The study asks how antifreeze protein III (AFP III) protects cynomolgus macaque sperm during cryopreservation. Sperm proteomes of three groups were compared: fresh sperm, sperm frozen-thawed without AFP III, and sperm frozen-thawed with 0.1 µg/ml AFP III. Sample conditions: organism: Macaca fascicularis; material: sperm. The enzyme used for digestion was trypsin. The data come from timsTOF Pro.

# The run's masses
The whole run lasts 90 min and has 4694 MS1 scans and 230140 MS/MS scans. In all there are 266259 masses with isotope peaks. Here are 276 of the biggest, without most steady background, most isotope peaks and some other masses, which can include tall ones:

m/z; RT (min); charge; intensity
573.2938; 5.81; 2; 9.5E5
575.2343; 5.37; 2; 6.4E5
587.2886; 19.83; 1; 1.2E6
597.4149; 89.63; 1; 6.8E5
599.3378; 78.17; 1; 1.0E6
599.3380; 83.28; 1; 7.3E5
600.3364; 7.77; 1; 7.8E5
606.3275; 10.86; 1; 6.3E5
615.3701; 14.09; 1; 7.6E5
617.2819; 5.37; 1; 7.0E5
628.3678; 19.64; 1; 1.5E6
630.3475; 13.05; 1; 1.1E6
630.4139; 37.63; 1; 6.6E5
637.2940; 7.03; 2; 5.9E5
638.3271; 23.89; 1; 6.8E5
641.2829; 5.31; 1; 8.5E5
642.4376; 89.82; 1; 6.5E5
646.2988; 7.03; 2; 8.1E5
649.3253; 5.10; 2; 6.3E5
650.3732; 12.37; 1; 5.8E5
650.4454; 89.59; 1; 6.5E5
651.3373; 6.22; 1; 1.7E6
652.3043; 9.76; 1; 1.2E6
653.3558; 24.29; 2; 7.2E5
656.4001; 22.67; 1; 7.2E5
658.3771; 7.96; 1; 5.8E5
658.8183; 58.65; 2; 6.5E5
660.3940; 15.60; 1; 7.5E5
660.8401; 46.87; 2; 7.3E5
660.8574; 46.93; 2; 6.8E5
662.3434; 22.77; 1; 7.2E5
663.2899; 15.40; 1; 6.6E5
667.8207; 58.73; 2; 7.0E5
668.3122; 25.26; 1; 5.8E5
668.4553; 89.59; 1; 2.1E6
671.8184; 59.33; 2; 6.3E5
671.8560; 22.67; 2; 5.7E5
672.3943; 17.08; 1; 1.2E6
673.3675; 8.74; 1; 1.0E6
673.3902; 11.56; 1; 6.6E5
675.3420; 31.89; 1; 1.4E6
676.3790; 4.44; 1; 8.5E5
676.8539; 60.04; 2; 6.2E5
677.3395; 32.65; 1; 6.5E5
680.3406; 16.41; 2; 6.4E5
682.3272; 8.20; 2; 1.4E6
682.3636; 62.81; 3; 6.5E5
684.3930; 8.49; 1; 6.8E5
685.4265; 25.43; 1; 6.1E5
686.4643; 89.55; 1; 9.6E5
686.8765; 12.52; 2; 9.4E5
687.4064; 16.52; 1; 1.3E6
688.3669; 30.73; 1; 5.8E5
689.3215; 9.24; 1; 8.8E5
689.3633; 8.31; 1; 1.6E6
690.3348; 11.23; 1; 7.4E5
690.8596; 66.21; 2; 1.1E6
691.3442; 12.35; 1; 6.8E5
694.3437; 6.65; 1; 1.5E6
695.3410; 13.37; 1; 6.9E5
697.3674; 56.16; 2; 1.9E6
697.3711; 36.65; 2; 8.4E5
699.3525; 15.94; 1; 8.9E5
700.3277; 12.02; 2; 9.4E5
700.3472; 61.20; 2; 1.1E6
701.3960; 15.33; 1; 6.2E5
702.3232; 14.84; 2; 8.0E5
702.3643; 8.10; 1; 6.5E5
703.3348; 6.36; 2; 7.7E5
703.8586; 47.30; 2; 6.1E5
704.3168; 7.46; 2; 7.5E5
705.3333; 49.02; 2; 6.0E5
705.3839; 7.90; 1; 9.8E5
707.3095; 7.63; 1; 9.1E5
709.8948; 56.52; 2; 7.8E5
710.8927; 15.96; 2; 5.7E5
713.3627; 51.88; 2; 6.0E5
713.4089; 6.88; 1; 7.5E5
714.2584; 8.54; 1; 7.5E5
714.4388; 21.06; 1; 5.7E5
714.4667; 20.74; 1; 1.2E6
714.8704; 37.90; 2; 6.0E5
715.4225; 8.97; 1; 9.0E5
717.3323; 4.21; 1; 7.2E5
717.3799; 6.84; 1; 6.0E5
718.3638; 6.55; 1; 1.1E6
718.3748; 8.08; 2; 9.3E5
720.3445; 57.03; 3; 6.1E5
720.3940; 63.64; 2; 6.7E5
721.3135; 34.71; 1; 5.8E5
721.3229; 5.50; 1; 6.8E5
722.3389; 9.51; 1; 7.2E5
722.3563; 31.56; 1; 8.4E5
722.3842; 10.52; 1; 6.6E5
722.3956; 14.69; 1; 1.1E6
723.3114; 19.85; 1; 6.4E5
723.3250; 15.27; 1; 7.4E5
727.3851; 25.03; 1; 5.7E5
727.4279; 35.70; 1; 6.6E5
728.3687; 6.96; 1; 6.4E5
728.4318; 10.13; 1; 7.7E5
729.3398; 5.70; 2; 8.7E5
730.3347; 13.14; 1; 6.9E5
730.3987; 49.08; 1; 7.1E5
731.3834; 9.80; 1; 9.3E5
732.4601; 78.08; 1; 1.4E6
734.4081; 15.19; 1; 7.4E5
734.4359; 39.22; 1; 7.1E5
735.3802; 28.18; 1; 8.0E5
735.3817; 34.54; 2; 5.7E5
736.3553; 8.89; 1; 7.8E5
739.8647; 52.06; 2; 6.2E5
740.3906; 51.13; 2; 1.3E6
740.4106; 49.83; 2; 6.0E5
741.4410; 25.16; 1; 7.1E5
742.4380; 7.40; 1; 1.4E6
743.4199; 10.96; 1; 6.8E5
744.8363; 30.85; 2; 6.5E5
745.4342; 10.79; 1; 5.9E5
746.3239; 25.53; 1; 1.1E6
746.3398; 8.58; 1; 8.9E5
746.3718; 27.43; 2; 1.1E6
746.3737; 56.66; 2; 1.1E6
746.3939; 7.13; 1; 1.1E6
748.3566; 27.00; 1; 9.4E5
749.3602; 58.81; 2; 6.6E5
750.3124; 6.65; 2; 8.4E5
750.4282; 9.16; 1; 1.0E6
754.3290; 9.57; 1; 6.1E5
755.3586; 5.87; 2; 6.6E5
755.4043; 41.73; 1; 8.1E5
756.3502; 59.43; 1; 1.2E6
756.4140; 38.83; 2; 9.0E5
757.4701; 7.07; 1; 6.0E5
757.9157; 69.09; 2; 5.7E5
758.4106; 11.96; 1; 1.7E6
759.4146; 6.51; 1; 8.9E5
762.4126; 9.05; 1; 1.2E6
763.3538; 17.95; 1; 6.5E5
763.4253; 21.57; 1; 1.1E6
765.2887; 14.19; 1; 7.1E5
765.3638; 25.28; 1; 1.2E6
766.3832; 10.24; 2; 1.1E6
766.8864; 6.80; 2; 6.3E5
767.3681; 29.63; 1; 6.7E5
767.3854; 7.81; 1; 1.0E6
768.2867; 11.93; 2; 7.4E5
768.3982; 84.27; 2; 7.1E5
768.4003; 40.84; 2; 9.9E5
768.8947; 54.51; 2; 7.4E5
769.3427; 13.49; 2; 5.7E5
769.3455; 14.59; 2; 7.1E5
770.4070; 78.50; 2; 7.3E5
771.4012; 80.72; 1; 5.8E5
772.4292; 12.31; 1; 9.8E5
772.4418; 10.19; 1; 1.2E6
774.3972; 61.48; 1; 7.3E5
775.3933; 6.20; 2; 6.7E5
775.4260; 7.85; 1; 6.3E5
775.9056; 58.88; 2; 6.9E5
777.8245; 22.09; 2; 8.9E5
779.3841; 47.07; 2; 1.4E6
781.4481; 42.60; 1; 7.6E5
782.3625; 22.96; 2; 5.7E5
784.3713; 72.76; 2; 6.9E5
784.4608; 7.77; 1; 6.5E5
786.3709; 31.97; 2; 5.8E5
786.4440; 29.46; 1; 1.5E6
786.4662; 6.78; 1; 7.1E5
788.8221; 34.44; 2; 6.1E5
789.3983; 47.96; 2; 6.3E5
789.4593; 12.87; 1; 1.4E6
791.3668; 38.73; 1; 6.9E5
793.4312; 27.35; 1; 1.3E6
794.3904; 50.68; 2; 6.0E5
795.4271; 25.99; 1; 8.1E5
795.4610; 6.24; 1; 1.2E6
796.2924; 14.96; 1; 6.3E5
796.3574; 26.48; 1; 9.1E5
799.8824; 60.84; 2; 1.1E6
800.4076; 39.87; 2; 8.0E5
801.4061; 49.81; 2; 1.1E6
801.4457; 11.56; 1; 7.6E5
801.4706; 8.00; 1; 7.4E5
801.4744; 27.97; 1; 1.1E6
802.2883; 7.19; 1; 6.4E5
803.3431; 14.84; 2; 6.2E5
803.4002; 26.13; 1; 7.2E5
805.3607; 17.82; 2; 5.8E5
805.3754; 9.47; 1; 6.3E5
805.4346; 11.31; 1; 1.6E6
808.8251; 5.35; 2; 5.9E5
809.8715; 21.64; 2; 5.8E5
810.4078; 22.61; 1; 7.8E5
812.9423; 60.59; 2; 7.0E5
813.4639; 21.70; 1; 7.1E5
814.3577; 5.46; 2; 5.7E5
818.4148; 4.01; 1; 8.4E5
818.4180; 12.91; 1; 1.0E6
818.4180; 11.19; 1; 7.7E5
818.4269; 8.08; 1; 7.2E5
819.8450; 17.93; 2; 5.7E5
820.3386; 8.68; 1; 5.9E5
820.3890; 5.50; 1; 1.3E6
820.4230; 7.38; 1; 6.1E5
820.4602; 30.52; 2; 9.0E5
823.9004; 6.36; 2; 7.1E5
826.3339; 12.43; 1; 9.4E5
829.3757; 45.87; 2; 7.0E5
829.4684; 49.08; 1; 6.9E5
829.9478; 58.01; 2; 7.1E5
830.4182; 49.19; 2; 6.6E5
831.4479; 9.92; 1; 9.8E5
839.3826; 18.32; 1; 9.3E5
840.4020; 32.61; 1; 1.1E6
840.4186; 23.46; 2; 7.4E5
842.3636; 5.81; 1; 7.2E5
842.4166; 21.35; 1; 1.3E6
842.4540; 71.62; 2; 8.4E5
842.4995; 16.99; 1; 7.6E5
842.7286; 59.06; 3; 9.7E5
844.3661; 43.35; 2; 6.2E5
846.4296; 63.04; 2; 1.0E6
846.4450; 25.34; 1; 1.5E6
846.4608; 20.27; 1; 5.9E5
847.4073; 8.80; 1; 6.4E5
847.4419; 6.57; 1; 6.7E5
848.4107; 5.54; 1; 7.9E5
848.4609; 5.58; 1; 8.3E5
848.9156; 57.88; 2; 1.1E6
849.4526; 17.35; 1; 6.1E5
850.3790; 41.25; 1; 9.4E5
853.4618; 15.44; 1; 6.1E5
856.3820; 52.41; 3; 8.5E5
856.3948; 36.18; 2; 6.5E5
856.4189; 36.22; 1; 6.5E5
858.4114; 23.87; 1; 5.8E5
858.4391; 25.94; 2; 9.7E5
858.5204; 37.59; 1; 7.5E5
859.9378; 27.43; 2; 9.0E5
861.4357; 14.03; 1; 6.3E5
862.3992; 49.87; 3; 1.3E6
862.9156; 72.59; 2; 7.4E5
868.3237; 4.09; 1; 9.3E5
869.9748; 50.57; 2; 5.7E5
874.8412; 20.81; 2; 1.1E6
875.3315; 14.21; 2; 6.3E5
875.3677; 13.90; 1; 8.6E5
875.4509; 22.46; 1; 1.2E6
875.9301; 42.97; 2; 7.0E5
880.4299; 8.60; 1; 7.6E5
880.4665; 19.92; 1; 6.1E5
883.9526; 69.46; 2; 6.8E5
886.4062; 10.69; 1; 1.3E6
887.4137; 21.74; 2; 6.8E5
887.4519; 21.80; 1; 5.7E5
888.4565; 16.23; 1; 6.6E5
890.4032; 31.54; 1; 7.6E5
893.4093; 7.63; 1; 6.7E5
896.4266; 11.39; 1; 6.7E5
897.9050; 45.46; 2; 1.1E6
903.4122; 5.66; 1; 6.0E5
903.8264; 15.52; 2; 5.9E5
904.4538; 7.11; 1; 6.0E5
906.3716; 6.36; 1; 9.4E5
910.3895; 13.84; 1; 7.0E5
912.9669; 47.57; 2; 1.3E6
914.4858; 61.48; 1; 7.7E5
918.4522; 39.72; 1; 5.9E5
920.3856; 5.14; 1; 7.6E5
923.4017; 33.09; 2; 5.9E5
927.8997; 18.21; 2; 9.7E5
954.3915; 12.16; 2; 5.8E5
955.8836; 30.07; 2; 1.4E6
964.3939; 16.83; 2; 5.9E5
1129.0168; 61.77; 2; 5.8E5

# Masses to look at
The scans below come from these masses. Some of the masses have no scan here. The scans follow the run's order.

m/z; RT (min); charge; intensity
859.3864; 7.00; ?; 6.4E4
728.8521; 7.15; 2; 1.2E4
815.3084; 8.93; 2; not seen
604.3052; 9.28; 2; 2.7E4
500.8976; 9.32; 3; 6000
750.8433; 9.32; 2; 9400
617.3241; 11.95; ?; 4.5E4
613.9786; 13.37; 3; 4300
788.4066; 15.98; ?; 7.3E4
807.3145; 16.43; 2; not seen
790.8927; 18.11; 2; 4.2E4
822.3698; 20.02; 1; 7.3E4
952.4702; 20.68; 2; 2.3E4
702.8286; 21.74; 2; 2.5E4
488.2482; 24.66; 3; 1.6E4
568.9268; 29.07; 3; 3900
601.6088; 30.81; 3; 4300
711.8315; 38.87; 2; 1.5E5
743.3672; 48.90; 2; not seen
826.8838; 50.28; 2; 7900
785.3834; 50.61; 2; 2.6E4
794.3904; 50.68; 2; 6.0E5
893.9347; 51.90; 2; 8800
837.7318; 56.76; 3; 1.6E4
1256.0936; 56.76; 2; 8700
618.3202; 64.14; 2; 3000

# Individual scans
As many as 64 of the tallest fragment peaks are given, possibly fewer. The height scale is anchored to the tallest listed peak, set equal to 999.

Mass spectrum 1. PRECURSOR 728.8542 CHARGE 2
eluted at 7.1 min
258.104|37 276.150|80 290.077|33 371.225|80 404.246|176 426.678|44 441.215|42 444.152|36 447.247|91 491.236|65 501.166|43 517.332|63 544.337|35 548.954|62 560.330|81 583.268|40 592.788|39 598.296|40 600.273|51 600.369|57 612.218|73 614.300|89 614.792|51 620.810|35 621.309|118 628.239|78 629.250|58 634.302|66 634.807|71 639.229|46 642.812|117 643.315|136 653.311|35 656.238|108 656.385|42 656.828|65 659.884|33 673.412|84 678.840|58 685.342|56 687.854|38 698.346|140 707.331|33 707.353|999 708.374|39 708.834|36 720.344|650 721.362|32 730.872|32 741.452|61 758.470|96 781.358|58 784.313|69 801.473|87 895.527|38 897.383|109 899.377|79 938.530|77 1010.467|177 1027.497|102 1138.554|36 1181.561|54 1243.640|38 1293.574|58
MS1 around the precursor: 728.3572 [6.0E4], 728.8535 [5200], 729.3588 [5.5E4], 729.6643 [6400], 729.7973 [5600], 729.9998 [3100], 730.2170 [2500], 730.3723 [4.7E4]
Peak identities:
276.150 → y2
447.247 → y3
560.330 → y4
673.412 → y5
801.473 → y6
938.530 → y7
614.300 → y9 2+
642.812 → y10 2+
656.238 → b6
784.313 → b7
897.383 → b8
1010.467 → b9
1181.561 → b10
656.385 → y5-NH3
634.302 → y10-NH3 2+
501.166 → b5-H2O
1293.574 → b11-NH3
628.239 → a6
720.344 → prec-NH3 2+
634.807 → y10-NH3 2+ isotope
643.315 → y10 2+ isotope
Sequence: TAGC[Carbamidomethyl]EHQLLK[Carbamyl]EK
Probability: 0.75
Lower-ranked matches: TAGC[Carbamidomethyl]EHQLLKEK[Carbamyl] (confidence 0.15)
Same sequence; the site is what is uncertain.

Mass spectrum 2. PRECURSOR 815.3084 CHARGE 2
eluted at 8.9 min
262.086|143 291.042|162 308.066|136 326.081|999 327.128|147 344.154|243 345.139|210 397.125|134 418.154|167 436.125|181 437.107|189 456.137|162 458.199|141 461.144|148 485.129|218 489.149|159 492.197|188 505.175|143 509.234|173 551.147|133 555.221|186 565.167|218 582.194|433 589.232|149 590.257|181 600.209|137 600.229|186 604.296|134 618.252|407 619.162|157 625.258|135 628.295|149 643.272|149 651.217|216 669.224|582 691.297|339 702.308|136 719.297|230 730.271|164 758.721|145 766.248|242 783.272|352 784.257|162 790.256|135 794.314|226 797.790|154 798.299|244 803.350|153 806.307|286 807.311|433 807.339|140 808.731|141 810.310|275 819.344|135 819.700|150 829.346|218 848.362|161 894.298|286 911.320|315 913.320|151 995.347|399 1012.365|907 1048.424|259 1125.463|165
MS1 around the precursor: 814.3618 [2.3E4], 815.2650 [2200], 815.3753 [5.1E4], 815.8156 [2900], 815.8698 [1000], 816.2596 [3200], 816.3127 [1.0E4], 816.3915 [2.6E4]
Peak identities:
326.081 → y2
582.194 → y4
669.224 → y5
783.272 → y6
911.320 → y7
1012.365 → y8
1125.463 → y9
345.139 → b4
505.175 → b5
618.252 → b6
719.297 → b7
1048.424 → b10
436.125 → y3-H2O
437.107 → y3-NH3
565.167 → y4-NH3
651.217 → y5-H2O
766.248 → y6-NH3
894.298 → y7-NH3
995.347 → y8-NH3
327.128 → b4-H2O
600.229 → b6-H2O
829.346 → b8-H2O
590.257 → a6
806.307 → prec-H2O 2+
344.154 → int(TQN)
Sequence: GEGTC[Carbamidomethyl]ITQNSQQC[Carbamidomethyl]M[Oxidation]
Probability: 0.99

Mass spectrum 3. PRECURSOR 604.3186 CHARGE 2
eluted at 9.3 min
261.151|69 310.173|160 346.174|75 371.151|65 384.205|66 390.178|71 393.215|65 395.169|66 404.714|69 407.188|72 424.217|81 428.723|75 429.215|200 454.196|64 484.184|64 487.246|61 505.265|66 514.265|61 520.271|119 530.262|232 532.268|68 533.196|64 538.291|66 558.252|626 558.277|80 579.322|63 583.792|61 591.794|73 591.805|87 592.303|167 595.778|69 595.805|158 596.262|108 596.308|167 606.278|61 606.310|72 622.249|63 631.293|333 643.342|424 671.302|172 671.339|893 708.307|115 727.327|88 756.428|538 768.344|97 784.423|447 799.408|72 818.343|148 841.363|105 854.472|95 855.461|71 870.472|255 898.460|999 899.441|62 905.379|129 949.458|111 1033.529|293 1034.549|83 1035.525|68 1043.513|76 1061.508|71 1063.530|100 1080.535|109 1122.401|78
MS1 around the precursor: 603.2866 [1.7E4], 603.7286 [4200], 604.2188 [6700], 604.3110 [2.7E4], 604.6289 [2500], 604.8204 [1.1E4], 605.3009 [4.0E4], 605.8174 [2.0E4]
Peak identities:
310.173 → y2
424.217 → y3
429.215 → b4
558.252 → b5
671.339 → b6
784.423 → b7
898.460 → b8
1061.508 → b9
407.188 → y3-NH3
520.271 → y4-NH3
1033.529 → y9-H2O
384.205 → b7-NH3 2+
1043.513 → b9-H2O
530.262 → a5
643.342 → a6
756.428 → a7
870.472 → a8
595.805 → prec-NH3 2+
596.308 → prec-NH3 2+ isotope
Sequence: RGSQELLNYK
Probability: 0.99

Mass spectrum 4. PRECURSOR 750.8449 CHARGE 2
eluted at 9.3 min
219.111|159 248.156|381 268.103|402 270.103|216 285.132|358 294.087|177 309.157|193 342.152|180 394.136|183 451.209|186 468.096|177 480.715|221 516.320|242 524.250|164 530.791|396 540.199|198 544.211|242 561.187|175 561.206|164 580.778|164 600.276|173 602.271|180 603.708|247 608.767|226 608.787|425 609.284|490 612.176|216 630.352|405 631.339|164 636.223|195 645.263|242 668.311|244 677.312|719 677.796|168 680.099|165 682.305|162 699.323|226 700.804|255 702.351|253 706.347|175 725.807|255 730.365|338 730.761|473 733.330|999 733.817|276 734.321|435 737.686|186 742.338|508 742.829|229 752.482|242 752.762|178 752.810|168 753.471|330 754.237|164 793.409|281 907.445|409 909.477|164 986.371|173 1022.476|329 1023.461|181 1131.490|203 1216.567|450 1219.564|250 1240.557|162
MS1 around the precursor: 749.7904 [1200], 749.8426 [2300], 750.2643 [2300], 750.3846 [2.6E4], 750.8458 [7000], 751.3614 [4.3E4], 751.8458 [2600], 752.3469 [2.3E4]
Peak identities:
630.352 → y5
793.409 → y6
907.445 → y7
1022.476 → y8
1216.567 → y10
608.787 → y10 2+
677.312 → y11 2+
285.132 → b2
342.152 → b3
986.371 → b8
600.276 → y10-NH3 2+
668.311 → y11-H2O 2+
742.338 → prec-NH3 2+
609.284 → y10 2+ isotope
Sequence: FHGHDNYDQLVR
Probability: 0.99

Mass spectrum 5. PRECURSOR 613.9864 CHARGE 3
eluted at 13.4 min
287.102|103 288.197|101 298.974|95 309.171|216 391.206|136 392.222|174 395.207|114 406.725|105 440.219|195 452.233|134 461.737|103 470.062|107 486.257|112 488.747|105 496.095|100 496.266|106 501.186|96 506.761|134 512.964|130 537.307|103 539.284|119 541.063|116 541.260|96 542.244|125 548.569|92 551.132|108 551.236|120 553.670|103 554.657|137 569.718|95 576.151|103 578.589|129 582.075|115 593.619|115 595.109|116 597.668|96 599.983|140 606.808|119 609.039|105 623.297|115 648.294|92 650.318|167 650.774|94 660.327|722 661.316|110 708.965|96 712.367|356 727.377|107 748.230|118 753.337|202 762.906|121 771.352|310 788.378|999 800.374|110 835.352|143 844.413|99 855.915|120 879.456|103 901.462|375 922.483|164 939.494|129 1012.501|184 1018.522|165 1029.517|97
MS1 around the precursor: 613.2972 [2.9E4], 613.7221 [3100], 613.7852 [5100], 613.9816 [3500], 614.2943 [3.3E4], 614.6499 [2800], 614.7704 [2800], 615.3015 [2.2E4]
Peak identities:
288.197 → y2
660.327 → y5
788.378 → y6
901.462 → y7
1029.517 → y8
762.906 → y13 2+
712.367 → b7
939.494 → b9
771.352 → y6-NH3
1012.501 → y8-NH3
506.761 → y8-NH3 2+
395.207 → b4-H2O
922.483 → b9-NH3
461.737 → b9-NH3 2+
501.186 → int(QENE)
Sequence: GSK[Carbamyl]PGKNVQLQENEIR
Probability: 0.25
Lower-ranked matches: GSKPGK[Carbamyl]NVQLQENEIR (confidence 0.10)
Same sequence; the site is what is uncertain.

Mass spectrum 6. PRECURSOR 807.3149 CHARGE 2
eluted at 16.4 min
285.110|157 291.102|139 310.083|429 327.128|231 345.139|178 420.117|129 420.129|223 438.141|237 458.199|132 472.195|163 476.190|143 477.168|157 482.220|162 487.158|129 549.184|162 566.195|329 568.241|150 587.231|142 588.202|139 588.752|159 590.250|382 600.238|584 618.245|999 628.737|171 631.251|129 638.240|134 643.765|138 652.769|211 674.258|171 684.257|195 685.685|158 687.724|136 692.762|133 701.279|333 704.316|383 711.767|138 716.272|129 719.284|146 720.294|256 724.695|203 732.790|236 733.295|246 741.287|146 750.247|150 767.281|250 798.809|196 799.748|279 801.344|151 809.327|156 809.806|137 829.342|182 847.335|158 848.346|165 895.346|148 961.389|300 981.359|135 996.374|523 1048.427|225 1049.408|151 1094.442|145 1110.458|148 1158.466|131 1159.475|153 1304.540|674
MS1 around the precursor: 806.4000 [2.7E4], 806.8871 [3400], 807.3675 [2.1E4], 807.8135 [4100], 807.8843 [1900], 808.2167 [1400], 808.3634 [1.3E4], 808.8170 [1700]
Against scan 2, the neutral mass is about 15.99 Da lighter. Recurring here: scan 2's b4, b6, b7 and b10. Shifted by that mass: scan 2's y4 to 566.195, y6 to 767.281, y7 to 895.346, y8 to 996.374.
Peak identities:
310.083 → y2
438.141 → y3
566.195 → y4
767.281 → y6
895.346 → y7
996.374 → y8
345.139 → b4
618.245 → b6
719.284 → b7
847.335 → b8
961.389 → b9
1048.427 → b10
1304.540 → b12
420.129 → y3-H2O
549.184 → y4-NH3
750.247 → y6-NH3
327.128 → b4-H2O
487.158 → b5-H2O
600.238 → b6-H2O
701.279 → b7-H2O
829.342 → b8-H2O
1158.466 → b11-H2O
1159.475 → b11-NH3
590.250 → a6
798.809 → prec-NH3 2+
Sequence: GEGTC[Carbamidomethyl]ITQNSQQC[Carbamidomethyl]M
Probability: 0.99

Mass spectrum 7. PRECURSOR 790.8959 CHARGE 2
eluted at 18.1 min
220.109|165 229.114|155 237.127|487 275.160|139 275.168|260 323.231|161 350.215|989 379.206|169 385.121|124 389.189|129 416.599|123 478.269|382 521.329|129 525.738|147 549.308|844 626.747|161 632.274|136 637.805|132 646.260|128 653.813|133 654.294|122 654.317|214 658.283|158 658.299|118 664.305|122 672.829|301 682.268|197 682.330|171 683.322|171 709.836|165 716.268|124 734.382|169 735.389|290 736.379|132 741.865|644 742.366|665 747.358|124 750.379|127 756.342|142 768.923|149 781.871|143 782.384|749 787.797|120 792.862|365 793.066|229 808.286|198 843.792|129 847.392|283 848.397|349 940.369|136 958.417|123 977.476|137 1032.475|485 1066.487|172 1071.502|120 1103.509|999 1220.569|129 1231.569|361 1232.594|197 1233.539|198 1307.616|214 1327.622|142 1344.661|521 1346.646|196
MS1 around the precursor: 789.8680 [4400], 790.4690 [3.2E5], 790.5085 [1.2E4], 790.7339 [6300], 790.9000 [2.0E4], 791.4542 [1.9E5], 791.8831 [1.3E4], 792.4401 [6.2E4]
Peak identities:
275.168 → y3
847.392 → y8
1032.475 → y10
1103.509 → y11
1231.569 → y12
1344.661 → y13
672.829 → y13 2+
237.127 → b2
350.215 → b3
478.269 → b4
549.308 → b5
734.382 → b7
653.813 → b12 2+
682.330 → b13 2+
958.417 → y9-NH3
1327.622 → y13-NH3
782.384 → prec-NH3 2+
379.206 → int(HIQ)
Sequence: VHIQAGQC[Carbamidomethyl]GNQIGAK
Probability: 0.50
Lower-ranked matches: VHLQAGQC[Carbamidomethyl]GNQIGAK (confidence 0.50)
I/L variants: identical fragment masses.

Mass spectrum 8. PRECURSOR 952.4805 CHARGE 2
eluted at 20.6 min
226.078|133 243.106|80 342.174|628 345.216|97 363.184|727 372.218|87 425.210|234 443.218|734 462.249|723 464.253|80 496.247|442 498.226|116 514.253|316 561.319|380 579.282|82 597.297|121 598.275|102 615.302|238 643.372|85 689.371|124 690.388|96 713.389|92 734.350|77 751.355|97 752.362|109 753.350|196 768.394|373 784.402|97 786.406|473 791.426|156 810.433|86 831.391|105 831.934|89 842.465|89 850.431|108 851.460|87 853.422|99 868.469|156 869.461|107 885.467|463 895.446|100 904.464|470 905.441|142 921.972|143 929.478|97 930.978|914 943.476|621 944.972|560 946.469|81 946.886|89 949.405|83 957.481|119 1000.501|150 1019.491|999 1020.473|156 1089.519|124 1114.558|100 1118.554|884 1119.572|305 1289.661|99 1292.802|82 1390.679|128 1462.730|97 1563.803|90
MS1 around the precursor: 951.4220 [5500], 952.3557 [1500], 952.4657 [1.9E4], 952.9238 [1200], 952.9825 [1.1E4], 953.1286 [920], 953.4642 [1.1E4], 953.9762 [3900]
Peak identities:
363.184 → y3
462.249 → y4
561.319 → y5
689.371 → y6
904.464 → y9
1019.491 → y10
1118.554 → y11
1289.661 → y12
1390.679 → y13
895.446 → y17 2+
243.106 → b2
342.174 → b3
443.218 → b4
514.253 → b5
615.302 → b6
786.406 → b7
885.467 → b8
1000.501 → b9
1114.558 → b11
226.078 → b2-NH3
425.210 → b4-H2O
496.247 → b5-H2O
597.297 → b6-H2O
598.275 → b6-NH3
768.394 → b7-H2O
943.476 → prec-H2O 2+
372.218 → int(TK[Carbamyl]V)
Sequence: NQVTATK[Carbamyl]VDGGTQVVDTK
Probability: 0.90

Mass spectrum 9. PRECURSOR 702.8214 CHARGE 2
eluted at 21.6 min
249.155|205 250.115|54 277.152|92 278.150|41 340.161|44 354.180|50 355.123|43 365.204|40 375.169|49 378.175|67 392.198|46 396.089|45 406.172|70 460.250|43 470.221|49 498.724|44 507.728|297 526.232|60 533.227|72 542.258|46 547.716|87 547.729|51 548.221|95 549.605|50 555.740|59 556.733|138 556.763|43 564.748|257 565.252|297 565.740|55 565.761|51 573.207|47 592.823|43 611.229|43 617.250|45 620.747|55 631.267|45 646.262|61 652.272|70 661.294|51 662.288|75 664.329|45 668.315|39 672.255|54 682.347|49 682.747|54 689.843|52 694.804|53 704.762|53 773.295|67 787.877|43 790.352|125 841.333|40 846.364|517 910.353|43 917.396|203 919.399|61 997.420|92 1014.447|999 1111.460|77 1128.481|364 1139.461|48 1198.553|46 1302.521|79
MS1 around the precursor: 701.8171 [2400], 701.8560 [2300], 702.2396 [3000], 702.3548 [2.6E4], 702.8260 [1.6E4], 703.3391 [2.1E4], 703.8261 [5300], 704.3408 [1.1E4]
Peak identities:
533.227 → y4
661.294 → y5
846.364 → y7
917.396 → y8
1014.447 → y9
507.728 → y9 2+
1128.481 → y10
564.748 → y10 2+
277.152 → b2
997.420 → y9-NH3
498.724 → y9-H2O 2+
1111.460 → y10-NH3
555.740 → y10-H2O 2+
542.258 → b5-NH3
249.155 → a2
340.161 → int(NPAG)
565.252 → y10 2+ isotope
Sequence: LYNPAGQQDQDR
Probability: 0.99

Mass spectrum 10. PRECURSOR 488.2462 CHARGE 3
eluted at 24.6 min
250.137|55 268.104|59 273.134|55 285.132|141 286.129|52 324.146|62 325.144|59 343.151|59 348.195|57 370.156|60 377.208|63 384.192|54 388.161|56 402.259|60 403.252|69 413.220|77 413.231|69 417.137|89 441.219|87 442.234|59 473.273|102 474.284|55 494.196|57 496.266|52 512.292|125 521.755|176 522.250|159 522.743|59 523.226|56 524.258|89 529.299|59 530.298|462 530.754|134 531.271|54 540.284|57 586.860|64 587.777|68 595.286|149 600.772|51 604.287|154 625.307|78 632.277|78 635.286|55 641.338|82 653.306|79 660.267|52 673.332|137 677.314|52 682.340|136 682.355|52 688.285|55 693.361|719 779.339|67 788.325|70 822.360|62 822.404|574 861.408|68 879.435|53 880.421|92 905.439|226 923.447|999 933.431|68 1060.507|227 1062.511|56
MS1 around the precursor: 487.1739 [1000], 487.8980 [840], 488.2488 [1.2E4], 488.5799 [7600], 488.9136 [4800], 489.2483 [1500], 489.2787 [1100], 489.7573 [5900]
Peak identities:
473.273 → y4
530.298 → y5
693.361 → y6
822.404 → y7
923.447 → y8
1060.507 → y9
530.754 → y9 2+
604.287 → y10 2+
682.340 → y12 2+
540.284 → b5
641.338 → b6
933.431 → b8
905.439 → y8-H2O
521.755 → y9-H2O 2+
595.286 → y10-H2O 2+
673.332 → y12-H2O 2+
522.250 → b10-H2O 2+
512.292 → a5
285.132 → int(FH)
441.219 → int(GVFH)
Sequence: VGVFHTEYGALNR
Probability: 0.99

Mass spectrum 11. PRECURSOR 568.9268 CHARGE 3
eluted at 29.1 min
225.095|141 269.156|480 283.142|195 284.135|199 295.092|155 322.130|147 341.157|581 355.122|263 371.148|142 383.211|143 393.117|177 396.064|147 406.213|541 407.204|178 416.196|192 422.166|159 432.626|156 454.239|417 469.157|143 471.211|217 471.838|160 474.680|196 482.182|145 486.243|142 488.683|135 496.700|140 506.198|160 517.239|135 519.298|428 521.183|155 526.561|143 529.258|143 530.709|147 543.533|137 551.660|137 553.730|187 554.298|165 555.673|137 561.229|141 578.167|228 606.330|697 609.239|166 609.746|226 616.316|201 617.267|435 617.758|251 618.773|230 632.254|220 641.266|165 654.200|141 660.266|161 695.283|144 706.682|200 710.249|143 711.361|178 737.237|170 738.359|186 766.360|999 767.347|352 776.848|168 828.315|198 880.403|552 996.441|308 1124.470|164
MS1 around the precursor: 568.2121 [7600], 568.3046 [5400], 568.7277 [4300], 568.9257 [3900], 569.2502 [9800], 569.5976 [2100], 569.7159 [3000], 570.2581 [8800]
Peak identities:
269.156 → y2
406.213 → y3
519.298 → y4
606.330 → y5
766.360 → y6
880.403 → y7
341.157 → b3
454.239 → b4
553.730 → y9-NH3 2+
617.267 → y10-H2O 2+
617.758 → y10-NH3 2+
767.347 → y12-NH3 2+
284.135 → int(PW)
Sequence: GPWLQQDNC[Carbamidomethyl]SLHHL
Probability: 0.99

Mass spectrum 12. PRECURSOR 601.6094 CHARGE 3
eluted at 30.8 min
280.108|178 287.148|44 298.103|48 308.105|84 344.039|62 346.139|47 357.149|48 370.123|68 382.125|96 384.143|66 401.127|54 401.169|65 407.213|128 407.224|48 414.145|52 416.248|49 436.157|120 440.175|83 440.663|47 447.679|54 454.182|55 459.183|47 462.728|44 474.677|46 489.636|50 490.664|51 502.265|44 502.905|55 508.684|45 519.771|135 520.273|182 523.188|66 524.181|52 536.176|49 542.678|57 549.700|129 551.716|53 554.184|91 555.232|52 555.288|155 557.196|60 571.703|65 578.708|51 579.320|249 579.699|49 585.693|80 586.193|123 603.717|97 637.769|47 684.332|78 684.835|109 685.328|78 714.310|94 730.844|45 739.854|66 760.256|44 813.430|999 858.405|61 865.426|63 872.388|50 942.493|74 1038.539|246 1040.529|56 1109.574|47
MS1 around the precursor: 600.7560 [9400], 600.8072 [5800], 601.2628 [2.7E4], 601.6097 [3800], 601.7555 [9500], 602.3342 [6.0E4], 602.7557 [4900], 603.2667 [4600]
Peak identities:
579.320 → y4
813.430 → y6
407.224 → y6 2+
1038.539 → y8
519.771 → y8 2+
1109.574 → y9
555.288 → y9 2+
684.332 → y11 2+
308.105 → b2
436.157 → b3
462.728 → y7-NH3 2+
739.854 → y12-NH3 2+
280.108 → a2
684.835 → y11 2+ isotope
Sequence: C[Carbamidomethyl]FQEEAPQPHYQLR
Probability: 0.90

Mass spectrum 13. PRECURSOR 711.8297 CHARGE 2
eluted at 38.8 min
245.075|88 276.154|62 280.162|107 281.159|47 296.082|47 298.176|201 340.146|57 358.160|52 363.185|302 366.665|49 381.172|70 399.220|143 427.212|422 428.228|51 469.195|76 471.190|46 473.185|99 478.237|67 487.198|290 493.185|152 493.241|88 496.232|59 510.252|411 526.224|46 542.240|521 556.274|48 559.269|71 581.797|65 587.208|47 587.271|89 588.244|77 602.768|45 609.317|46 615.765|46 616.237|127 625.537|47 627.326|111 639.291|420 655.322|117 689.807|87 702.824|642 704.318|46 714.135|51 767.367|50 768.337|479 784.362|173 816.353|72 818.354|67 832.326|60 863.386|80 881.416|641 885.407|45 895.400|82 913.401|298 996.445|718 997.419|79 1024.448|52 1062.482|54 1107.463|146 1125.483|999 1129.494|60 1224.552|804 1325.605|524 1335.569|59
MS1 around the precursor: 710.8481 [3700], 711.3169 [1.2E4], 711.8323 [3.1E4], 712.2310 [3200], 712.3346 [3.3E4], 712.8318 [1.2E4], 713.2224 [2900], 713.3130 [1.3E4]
Peak identities:
276.154 → y2
363.185 → y3
510.252 → y4
639.291 → y5
768.337 → y6
881.416 → y7
996.445 → y8
1125.483 → y9
1224.552 → y10
1325.605 → y11
298.176 → b3
427.212 → b4
542.240 → b5
655.322 → b6
784.362 → b7
913.401 → b8
1107.463 → y9-H2O
280.162 → b3-H2O
895.400 → b8-H2O
1129.494 → b10-H2O
399.220 → a4
627.326 → a6
885.407 → a8
702.824 → prec-H2O 2+
245.075 → int(ED)
340.146 → int(EDL-H2O)
358.160 → int(EDL)
487.198 → int(EDLE)
493.185 → int(EEFS)
Sequence: PTVEDLEEFSEK
Probability: 0.99

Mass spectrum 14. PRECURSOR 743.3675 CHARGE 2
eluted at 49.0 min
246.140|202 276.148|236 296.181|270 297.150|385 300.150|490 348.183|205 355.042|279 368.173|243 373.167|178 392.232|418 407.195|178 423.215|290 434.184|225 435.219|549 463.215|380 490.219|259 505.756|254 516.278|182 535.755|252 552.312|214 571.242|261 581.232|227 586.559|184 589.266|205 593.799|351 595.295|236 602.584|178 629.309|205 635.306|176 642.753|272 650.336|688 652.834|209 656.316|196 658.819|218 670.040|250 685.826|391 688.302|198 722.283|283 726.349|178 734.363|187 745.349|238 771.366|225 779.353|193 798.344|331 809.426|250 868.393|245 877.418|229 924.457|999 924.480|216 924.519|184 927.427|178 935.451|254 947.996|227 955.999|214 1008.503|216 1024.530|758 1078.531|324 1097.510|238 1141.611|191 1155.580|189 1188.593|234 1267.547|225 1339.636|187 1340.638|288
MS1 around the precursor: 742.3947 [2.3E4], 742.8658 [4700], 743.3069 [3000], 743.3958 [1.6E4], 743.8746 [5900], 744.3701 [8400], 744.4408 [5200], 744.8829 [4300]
Peak identities:
276.148 → y2
552.312 → y4
809.426 → y6
924.457 → y7
593.799 → y9 2+
650.336 → y10 2+
300.150 → b3
463.215 → b4
1097.510 → b9
1339.636 → b11
435.219 → a4
734.363 → prec-H2O 2+
373.167 → int(DKE)
1340.638 → b11 isotope
Sequence: GELYVDKEYLEK
Probability: 0.99

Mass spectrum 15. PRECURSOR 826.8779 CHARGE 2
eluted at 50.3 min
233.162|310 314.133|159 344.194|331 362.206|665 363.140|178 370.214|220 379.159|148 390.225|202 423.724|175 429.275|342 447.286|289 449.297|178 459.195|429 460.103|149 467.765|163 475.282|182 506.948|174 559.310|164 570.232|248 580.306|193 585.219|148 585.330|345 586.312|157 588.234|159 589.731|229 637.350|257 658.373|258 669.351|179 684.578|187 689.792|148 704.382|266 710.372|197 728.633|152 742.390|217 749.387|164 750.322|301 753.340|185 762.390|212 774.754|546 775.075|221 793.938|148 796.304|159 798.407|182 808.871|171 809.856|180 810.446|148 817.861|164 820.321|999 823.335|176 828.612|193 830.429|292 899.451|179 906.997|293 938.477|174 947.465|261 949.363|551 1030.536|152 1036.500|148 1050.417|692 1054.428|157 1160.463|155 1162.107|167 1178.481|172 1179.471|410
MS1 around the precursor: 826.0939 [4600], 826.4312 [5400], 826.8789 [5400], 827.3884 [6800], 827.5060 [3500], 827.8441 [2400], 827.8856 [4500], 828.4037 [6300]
Peak identities:
459.195 → y4
588.234 → y5
820.321 → y7
949.363 → y8
1050.417 → y9
1178.481 → y10
589.731 → y10 2+
753.340 → y13 2+
362.206 → b3
475.282 → b4
704.382 → b6
570.232 → y5-H2O
1160.463 → y10-H2O
344.194 → b3-H2O
585.330 → b5-H2O
586.312 → b5-NH3
233.162 → a2
817.861 → prec-H2O 2+
Sequence: FLTLQTETMETMAH
Probability: 0.99

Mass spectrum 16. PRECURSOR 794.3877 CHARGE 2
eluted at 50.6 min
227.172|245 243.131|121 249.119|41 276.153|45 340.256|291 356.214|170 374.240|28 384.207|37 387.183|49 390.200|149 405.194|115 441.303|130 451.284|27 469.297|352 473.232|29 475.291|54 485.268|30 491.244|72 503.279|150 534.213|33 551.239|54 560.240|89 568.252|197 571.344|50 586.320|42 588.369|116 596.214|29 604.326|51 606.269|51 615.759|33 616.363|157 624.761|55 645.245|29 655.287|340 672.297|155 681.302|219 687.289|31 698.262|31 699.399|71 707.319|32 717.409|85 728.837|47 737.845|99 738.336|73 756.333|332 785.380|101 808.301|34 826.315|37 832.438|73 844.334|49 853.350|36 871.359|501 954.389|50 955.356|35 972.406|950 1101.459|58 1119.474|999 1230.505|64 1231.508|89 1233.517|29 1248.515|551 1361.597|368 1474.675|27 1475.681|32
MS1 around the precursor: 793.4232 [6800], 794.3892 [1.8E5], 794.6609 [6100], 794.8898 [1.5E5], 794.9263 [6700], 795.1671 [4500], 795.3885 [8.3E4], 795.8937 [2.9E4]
Peak identities:
276.153 → y2
405.194 → y3
568.252 → y4
655.287 → y5
756.333 → y6
871.359 → y7
972.406 → y8
1119.474 → y9
560.240 → y9 2+
1248.515 → y10
624.761 → y10 2+
1361.597 → y11
681.302 → y11 2+
1474.675 → y12
737.845 → y12 2+
227.172 → b2
340.256 → b3
469.297 → b4
616.363 → b5
717.409 → b6
832.438 → b7
387.183 → y3-H2O
853.350 → y7-H2O
954.389 → y8-H2O
1101.459 → y9-H2O
1230.505 → y10-H2O
615.759 → y10-H2O 2+
672.297 → y11-H2O 2+
728.837 → y12-H2O 2+
451.284 → b4-H2O
699.399 → b6-H2O
441.303 → a4
588.369 → a5
785.380 → prec-H2O 2+
243.131 → int(LE)
249.119 → int(FT)
356.214 → int(LLE)
390.200 → int(LEF)
491.244 → int(LEFT)
503.279 → int(LLEF)
1231.508 → y10-H2O isotope
1475.681 → y12 isotope
Sequence: LLLEFTDTSYEEK
Probability: 0.99

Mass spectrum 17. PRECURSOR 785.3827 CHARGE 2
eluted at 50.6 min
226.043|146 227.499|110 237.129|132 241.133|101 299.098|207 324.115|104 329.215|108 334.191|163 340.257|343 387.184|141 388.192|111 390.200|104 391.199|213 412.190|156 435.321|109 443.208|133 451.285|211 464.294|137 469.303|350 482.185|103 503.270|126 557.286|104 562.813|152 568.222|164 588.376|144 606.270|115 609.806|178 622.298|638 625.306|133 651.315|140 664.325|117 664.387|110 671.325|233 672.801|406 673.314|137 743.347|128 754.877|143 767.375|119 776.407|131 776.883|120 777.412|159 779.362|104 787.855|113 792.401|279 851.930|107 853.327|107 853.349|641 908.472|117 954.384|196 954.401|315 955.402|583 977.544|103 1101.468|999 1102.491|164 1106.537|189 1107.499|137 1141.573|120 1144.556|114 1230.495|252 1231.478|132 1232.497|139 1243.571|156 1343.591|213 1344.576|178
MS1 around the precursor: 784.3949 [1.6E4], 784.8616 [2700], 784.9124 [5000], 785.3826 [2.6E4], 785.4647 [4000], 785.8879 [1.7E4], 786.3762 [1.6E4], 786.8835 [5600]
Peak identities:
853.349 → y7
954.401 → y8
1101.468 → y9
1230.495 → y10
1343.591 → y11
340.257 → b3
469.303 → b4
387.184 → y3-H2O
451.285 → b4-H2O
776.883 → prec-NH3 2+
390.200 → int(LEF)
Sequence: LLLEFTDT[Dehydrated]SYEEK
Probability: 0.20
Lower-ranked matches: LLLEFTDTSYE[Dehydrated]EK (confidence 0.20); LLLEFTDTSYEE[Dehydrated]K (confidence 0.20); LLLEFTDTS[Dehydrated]YEEK (confidence 0.15)
Same sequence; the site is what is uncertain.

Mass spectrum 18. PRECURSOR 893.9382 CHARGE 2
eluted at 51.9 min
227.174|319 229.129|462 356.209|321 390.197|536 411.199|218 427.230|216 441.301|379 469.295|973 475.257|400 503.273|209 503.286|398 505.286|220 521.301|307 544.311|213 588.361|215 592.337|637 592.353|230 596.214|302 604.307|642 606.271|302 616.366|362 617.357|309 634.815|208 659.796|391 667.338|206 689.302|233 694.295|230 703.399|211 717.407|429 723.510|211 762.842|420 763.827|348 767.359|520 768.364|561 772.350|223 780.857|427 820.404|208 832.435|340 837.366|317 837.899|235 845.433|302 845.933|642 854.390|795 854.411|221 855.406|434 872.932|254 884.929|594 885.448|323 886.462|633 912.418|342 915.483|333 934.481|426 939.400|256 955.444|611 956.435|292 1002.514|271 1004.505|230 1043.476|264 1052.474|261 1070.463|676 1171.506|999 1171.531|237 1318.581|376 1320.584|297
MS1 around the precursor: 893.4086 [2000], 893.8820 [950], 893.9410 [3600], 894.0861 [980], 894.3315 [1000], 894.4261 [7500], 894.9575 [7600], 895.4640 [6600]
Against scan 16, the neutral mass is about 199.10 Da heavier. Recurring here: scan 16's b2, b4, b5, b6 and b7. Moved by the same mass: that scan's y2 to 475.257 (y3 here), y3 to 604.307 (y4 here), y4 to 767.359 (y5 here), y6 to 955.444 (y7 here), y7 to 1070.463 (y8 here).
Peak identities:
475.257 → y3
604.307 → y4
767.359 → y5
854.411 → y6
955.444 → y7
1070.463 → y8
1171.531 → y9
1318.581 → y10
659.796 → y10 2+
780.857 → y12 2+
227.174 → b2
469.295 → b4
616.366 → b5
717.407 → b6
832.435 → b7
837.366 → y6-NH3
1052.474 → y8-H2O
772.350 → y12-NH3 2+
915.483 → b8-H2O
1002.514 → b9-H2O
441.301 → a4
884.929 → prec-H2O 2+
885.448 → prec-NH3 2+
390.197 → int(LEF)
503.286 → int(LLEF)
Sequence: LLLEFTDTSYEEK[Carbamyl]R
Probability: 0.65

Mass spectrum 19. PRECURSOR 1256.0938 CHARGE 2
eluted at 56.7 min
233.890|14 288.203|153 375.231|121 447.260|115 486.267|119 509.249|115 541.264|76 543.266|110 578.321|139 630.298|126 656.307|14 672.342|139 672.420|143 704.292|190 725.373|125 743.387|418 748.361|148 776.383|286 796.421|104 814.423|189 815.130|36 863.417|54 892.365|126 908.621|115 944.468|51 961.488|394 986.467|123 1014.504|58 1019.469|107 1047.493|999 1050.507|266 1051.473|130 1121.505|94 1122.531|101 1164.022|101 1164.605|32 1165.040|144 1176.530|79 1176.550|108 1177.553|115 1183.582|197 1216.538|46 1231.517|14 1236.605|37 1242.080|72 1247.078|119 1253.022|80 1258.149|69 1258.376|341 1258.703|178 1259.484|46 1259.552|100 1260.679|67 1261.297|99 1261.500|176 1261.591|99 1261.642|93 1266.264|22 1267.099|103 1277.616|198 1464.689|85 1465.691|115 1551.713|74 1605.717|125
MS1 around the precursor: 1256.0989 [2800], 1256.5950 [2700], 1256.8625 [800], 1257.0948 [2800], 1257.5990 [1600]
Peak identities:
288.203 → y2
375.231 → y3
776.383 → y8
863.417 → y9
1047.493 → y11
1176.550 → y12
1164.022 → y23 2+
672.342 → b7
743.387 → b8
814.423 → b9
961.488 → b10
1121.505 → b11
1464.689 → b14
1259.552 → y13-H2O
630.298 → y13-H2O 2+
541.264 → b6-H2O
725.373 → b8-H2O
796.421 → b9-H2O
1247.078 → prec-H2O 2+
1177.553 → y12 isotope
1465.691 → b14 isotope
Sequence: LASGETLAAFC[Carbamidomethyl]LTEPSSGSDAASIR
Probability: 0.90

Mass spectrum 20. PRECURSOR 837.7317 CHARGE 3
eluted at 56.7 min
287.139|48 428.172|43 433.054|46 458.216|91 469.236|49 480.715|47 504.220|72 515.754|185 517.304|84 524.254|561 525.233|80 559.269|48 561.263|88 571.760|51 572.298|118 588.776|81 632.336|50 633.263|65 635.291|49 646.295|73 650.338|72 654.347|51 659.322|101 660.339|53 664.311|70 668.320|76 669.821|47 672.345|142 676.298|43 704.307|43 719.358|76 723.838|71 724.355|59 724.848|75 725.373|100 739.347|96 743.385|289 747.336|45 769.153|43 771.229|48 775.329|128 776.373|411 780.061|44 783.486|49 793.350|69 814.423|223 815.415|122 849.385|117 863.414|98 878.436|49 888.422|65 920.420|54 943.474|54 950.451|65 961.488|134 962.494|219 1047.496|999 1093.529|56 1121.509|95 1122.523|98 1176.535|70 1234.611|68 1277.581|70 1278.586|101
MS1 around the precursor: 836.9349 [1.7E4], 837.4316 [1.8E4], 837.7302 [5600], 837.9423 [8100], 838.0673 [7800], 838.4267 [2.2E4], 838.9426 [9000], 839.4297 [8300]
The same neutral mass as scan 19, at another charge and at about the same time. Recurring here: scan 19's b8, b9, b10, b11, y8, y9, y11 and y12.
Peak identities:
517.304 → y5
632.336 → y6
719.358 → y7
776.373 → y8
863.414 → y9
950.451 → y10
1047.496 → y11
524.254 → y11 2+
1176.535 → y12
588.776 → y12 2+
1277.581 → y13
849.385 → y16 2+
920.420 → y18 2+
458.216 → b5
559.269 → b6
672.345 → b7
743.385 → b8
814.423 → b9
961.488 → b10
1121.509 → b11
1234.611 → b12
654.347 → b7-H2O
725.373 → b8-H2O
943.474 → b10-H2O
1093.529 → a11
1278.586 → y13 isotope
Sequence: LASGETLAAFC[Carbamidomethyl]LTEPSSGSDAASIR
Probability: 0.99

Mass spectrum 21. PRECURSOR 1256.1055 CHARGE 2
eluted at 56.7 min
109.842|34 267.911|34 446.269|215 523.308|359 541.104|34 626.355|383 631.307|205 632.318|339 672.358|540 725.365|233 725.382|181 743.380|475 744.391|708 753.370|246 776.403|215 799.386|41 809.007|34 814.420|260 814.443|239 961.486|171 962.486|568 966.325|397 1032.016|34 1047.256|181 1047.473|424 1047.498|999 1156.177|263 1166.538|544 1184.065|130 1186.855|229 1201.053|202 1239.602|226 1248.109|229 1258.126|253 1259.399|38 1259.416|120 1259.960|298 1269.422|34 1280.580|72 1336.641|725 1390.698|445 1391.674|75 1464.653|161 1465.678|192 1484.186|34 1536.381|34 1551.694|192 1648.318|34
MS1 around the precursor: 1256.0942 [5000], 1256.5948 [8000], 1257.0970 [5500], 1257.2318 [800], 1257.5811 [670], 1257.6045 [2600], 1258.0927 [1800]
The same neutral mass as scan 20, at another charge and at about the same time. Shared peaks include scan 20's b7, b8, b9, b10 and y11.
Peak identities:
446.269 → y4
776.403 → y8
1047.498 → y11
1390.698 → y14
672.358 → b7
743.380 → b8
814.420 → b9
961.486 → b10
725.382 → b8-H2O
Sequence: LASGETLAAFC[Carbamidomethyl]LTEPSSGSDAASIR
Probability: 0.90

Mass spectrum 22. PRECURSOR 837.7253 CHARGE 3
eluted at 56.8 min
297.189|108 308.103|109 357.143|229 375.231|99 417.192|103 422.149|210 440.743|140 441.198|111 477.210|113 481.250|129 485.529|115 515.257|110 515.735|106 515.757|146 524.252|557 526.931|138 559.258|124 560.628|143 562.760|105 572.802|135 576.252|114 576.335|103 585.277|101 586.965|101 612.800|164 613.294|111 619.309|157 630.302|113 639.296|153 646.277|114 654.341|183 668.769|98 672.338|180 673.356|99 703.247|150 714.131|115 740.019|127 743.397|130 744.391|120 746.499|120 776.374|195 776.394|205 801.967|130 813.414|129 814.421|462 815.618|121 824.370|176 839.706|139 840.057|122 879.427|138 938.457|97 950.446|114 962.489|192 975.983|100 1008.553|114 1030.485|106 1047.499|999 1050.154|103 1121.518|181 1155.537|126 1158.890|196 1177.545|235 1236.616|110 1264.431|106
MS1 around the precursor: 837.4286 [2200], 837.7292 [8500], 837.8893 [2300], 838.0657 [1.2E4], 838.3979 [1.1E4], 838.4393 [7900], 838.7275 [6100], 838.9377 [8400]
Same neutral mass as scan 19, in a different charge state and at about the same time. The peaks in common include scan 19's b9, b11, y3, y8 and y11.
Peak identities:
375.231 → y3
776.374 → y8
950.446 → y10
1047.499 → y11
524.252 → y11 2+
639.296 → y13 2+
814.421 → b9
1121.518 → b11
515.735 → y11-NH3 2+
654.341 → b7-H2O
Sequence: LASGETLAAFC[Carbamidomethyl]LTEPSSGSDAASIR
Probability: 0.90

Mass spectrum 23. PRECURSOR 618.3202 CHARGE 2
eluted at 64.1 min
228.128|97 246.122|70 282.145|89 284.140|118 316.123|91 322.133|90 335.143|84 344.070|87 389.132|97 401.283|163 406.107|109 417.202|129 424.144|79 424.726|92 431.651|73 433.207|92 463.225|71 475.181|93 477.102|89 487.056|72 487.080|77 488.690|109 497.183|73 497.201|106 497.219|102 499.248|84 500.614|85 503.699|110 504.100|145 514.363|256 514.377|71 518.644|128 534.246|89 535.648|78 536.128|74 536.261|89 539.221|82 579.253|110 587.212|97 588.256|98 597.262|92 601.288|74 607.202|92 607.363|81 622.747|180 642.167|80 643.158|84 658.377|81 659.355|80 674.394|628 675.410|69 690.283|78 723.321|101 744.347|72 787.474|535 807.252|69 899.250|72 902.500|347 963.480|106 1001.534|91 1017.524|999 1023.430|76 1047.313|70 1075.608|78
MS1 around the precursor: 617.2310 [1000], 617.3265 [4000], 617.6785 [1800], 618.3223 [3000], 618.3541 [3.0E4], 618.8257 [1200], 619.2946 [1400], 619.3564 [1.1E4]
Peak identities:
401.283 → y3
514.363 → y4
674.394 → y5
787.474 → y6
902.500 → y7
1017.524 → y8
316.123 → b3-H2O
Sequence: AFDDLC[Carbamidomethyl]LLIR
Probability: 0.99

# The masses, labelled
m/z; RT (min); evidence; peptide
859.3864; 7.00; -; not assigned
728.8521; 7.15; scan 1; TAGC[Carbamidomethyl]EHQLLK[Carbamyl]EK (site uncertain)
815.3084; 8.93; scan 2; GEGTC[Carbamidomethyl]ITQNSQQC[Carbamidomethyl]M[Oxidation]
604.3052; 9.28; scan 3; RGSQELLNYK
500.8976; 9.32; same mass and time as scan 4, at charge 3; FHGHDNYDQLVR
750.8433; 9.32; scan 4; FHGHDNYDQLVR
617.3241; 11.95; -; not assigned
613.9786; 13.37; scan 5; GSK[Carbamyl]PGKNVQLQENEIR (only a guess)
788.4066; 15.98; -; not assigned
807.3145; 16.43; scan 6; GEGTC[Carbamidomethyl]ITQNSQQC[Carbamidomethyl]M
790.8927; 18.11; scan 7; VHIQAGQC[Carbamidomethyl]GNQIGAK (I or L uncertain)
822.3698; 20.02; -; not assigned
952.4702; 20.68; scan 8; NQVTATK[Carbamyl]VDGGTQVVDTK
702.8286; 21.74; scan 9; LYNPAGQQDQDR
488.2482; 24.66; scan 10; VGVFHTEYGALNR
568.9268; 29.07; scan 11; GPWLQQDNC[Carbamidomethyl]SLHHL
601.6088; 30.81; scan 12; C[Carbamidomethyl]FQEEAPQPHYQLR
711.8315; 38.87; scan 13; PTVEDLEEFSEK
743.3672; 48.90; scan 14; GELYVDKEYLEK
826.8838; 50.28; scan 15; FLTLQTETMETMAH
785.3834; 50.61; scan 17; LLLEFTDT[Dehydrated]SYEEK (only a guess)
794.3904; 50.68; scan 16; LLLEFTDTSYEEK
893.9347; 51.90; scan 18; LLLEFTDTSYEEK[Carbamyl]R (uncertain)
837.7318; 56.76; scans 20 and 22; LASGETLAAFC[Carbamidomethyl]LTEPSSGSDAASIR
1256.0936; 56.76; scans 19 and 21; LASGETLAAFC[Carbamidomethyl]LTEPSSGSDAASIR
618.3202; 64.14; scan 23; AFDDLC[Carbamidomethyl]LLIR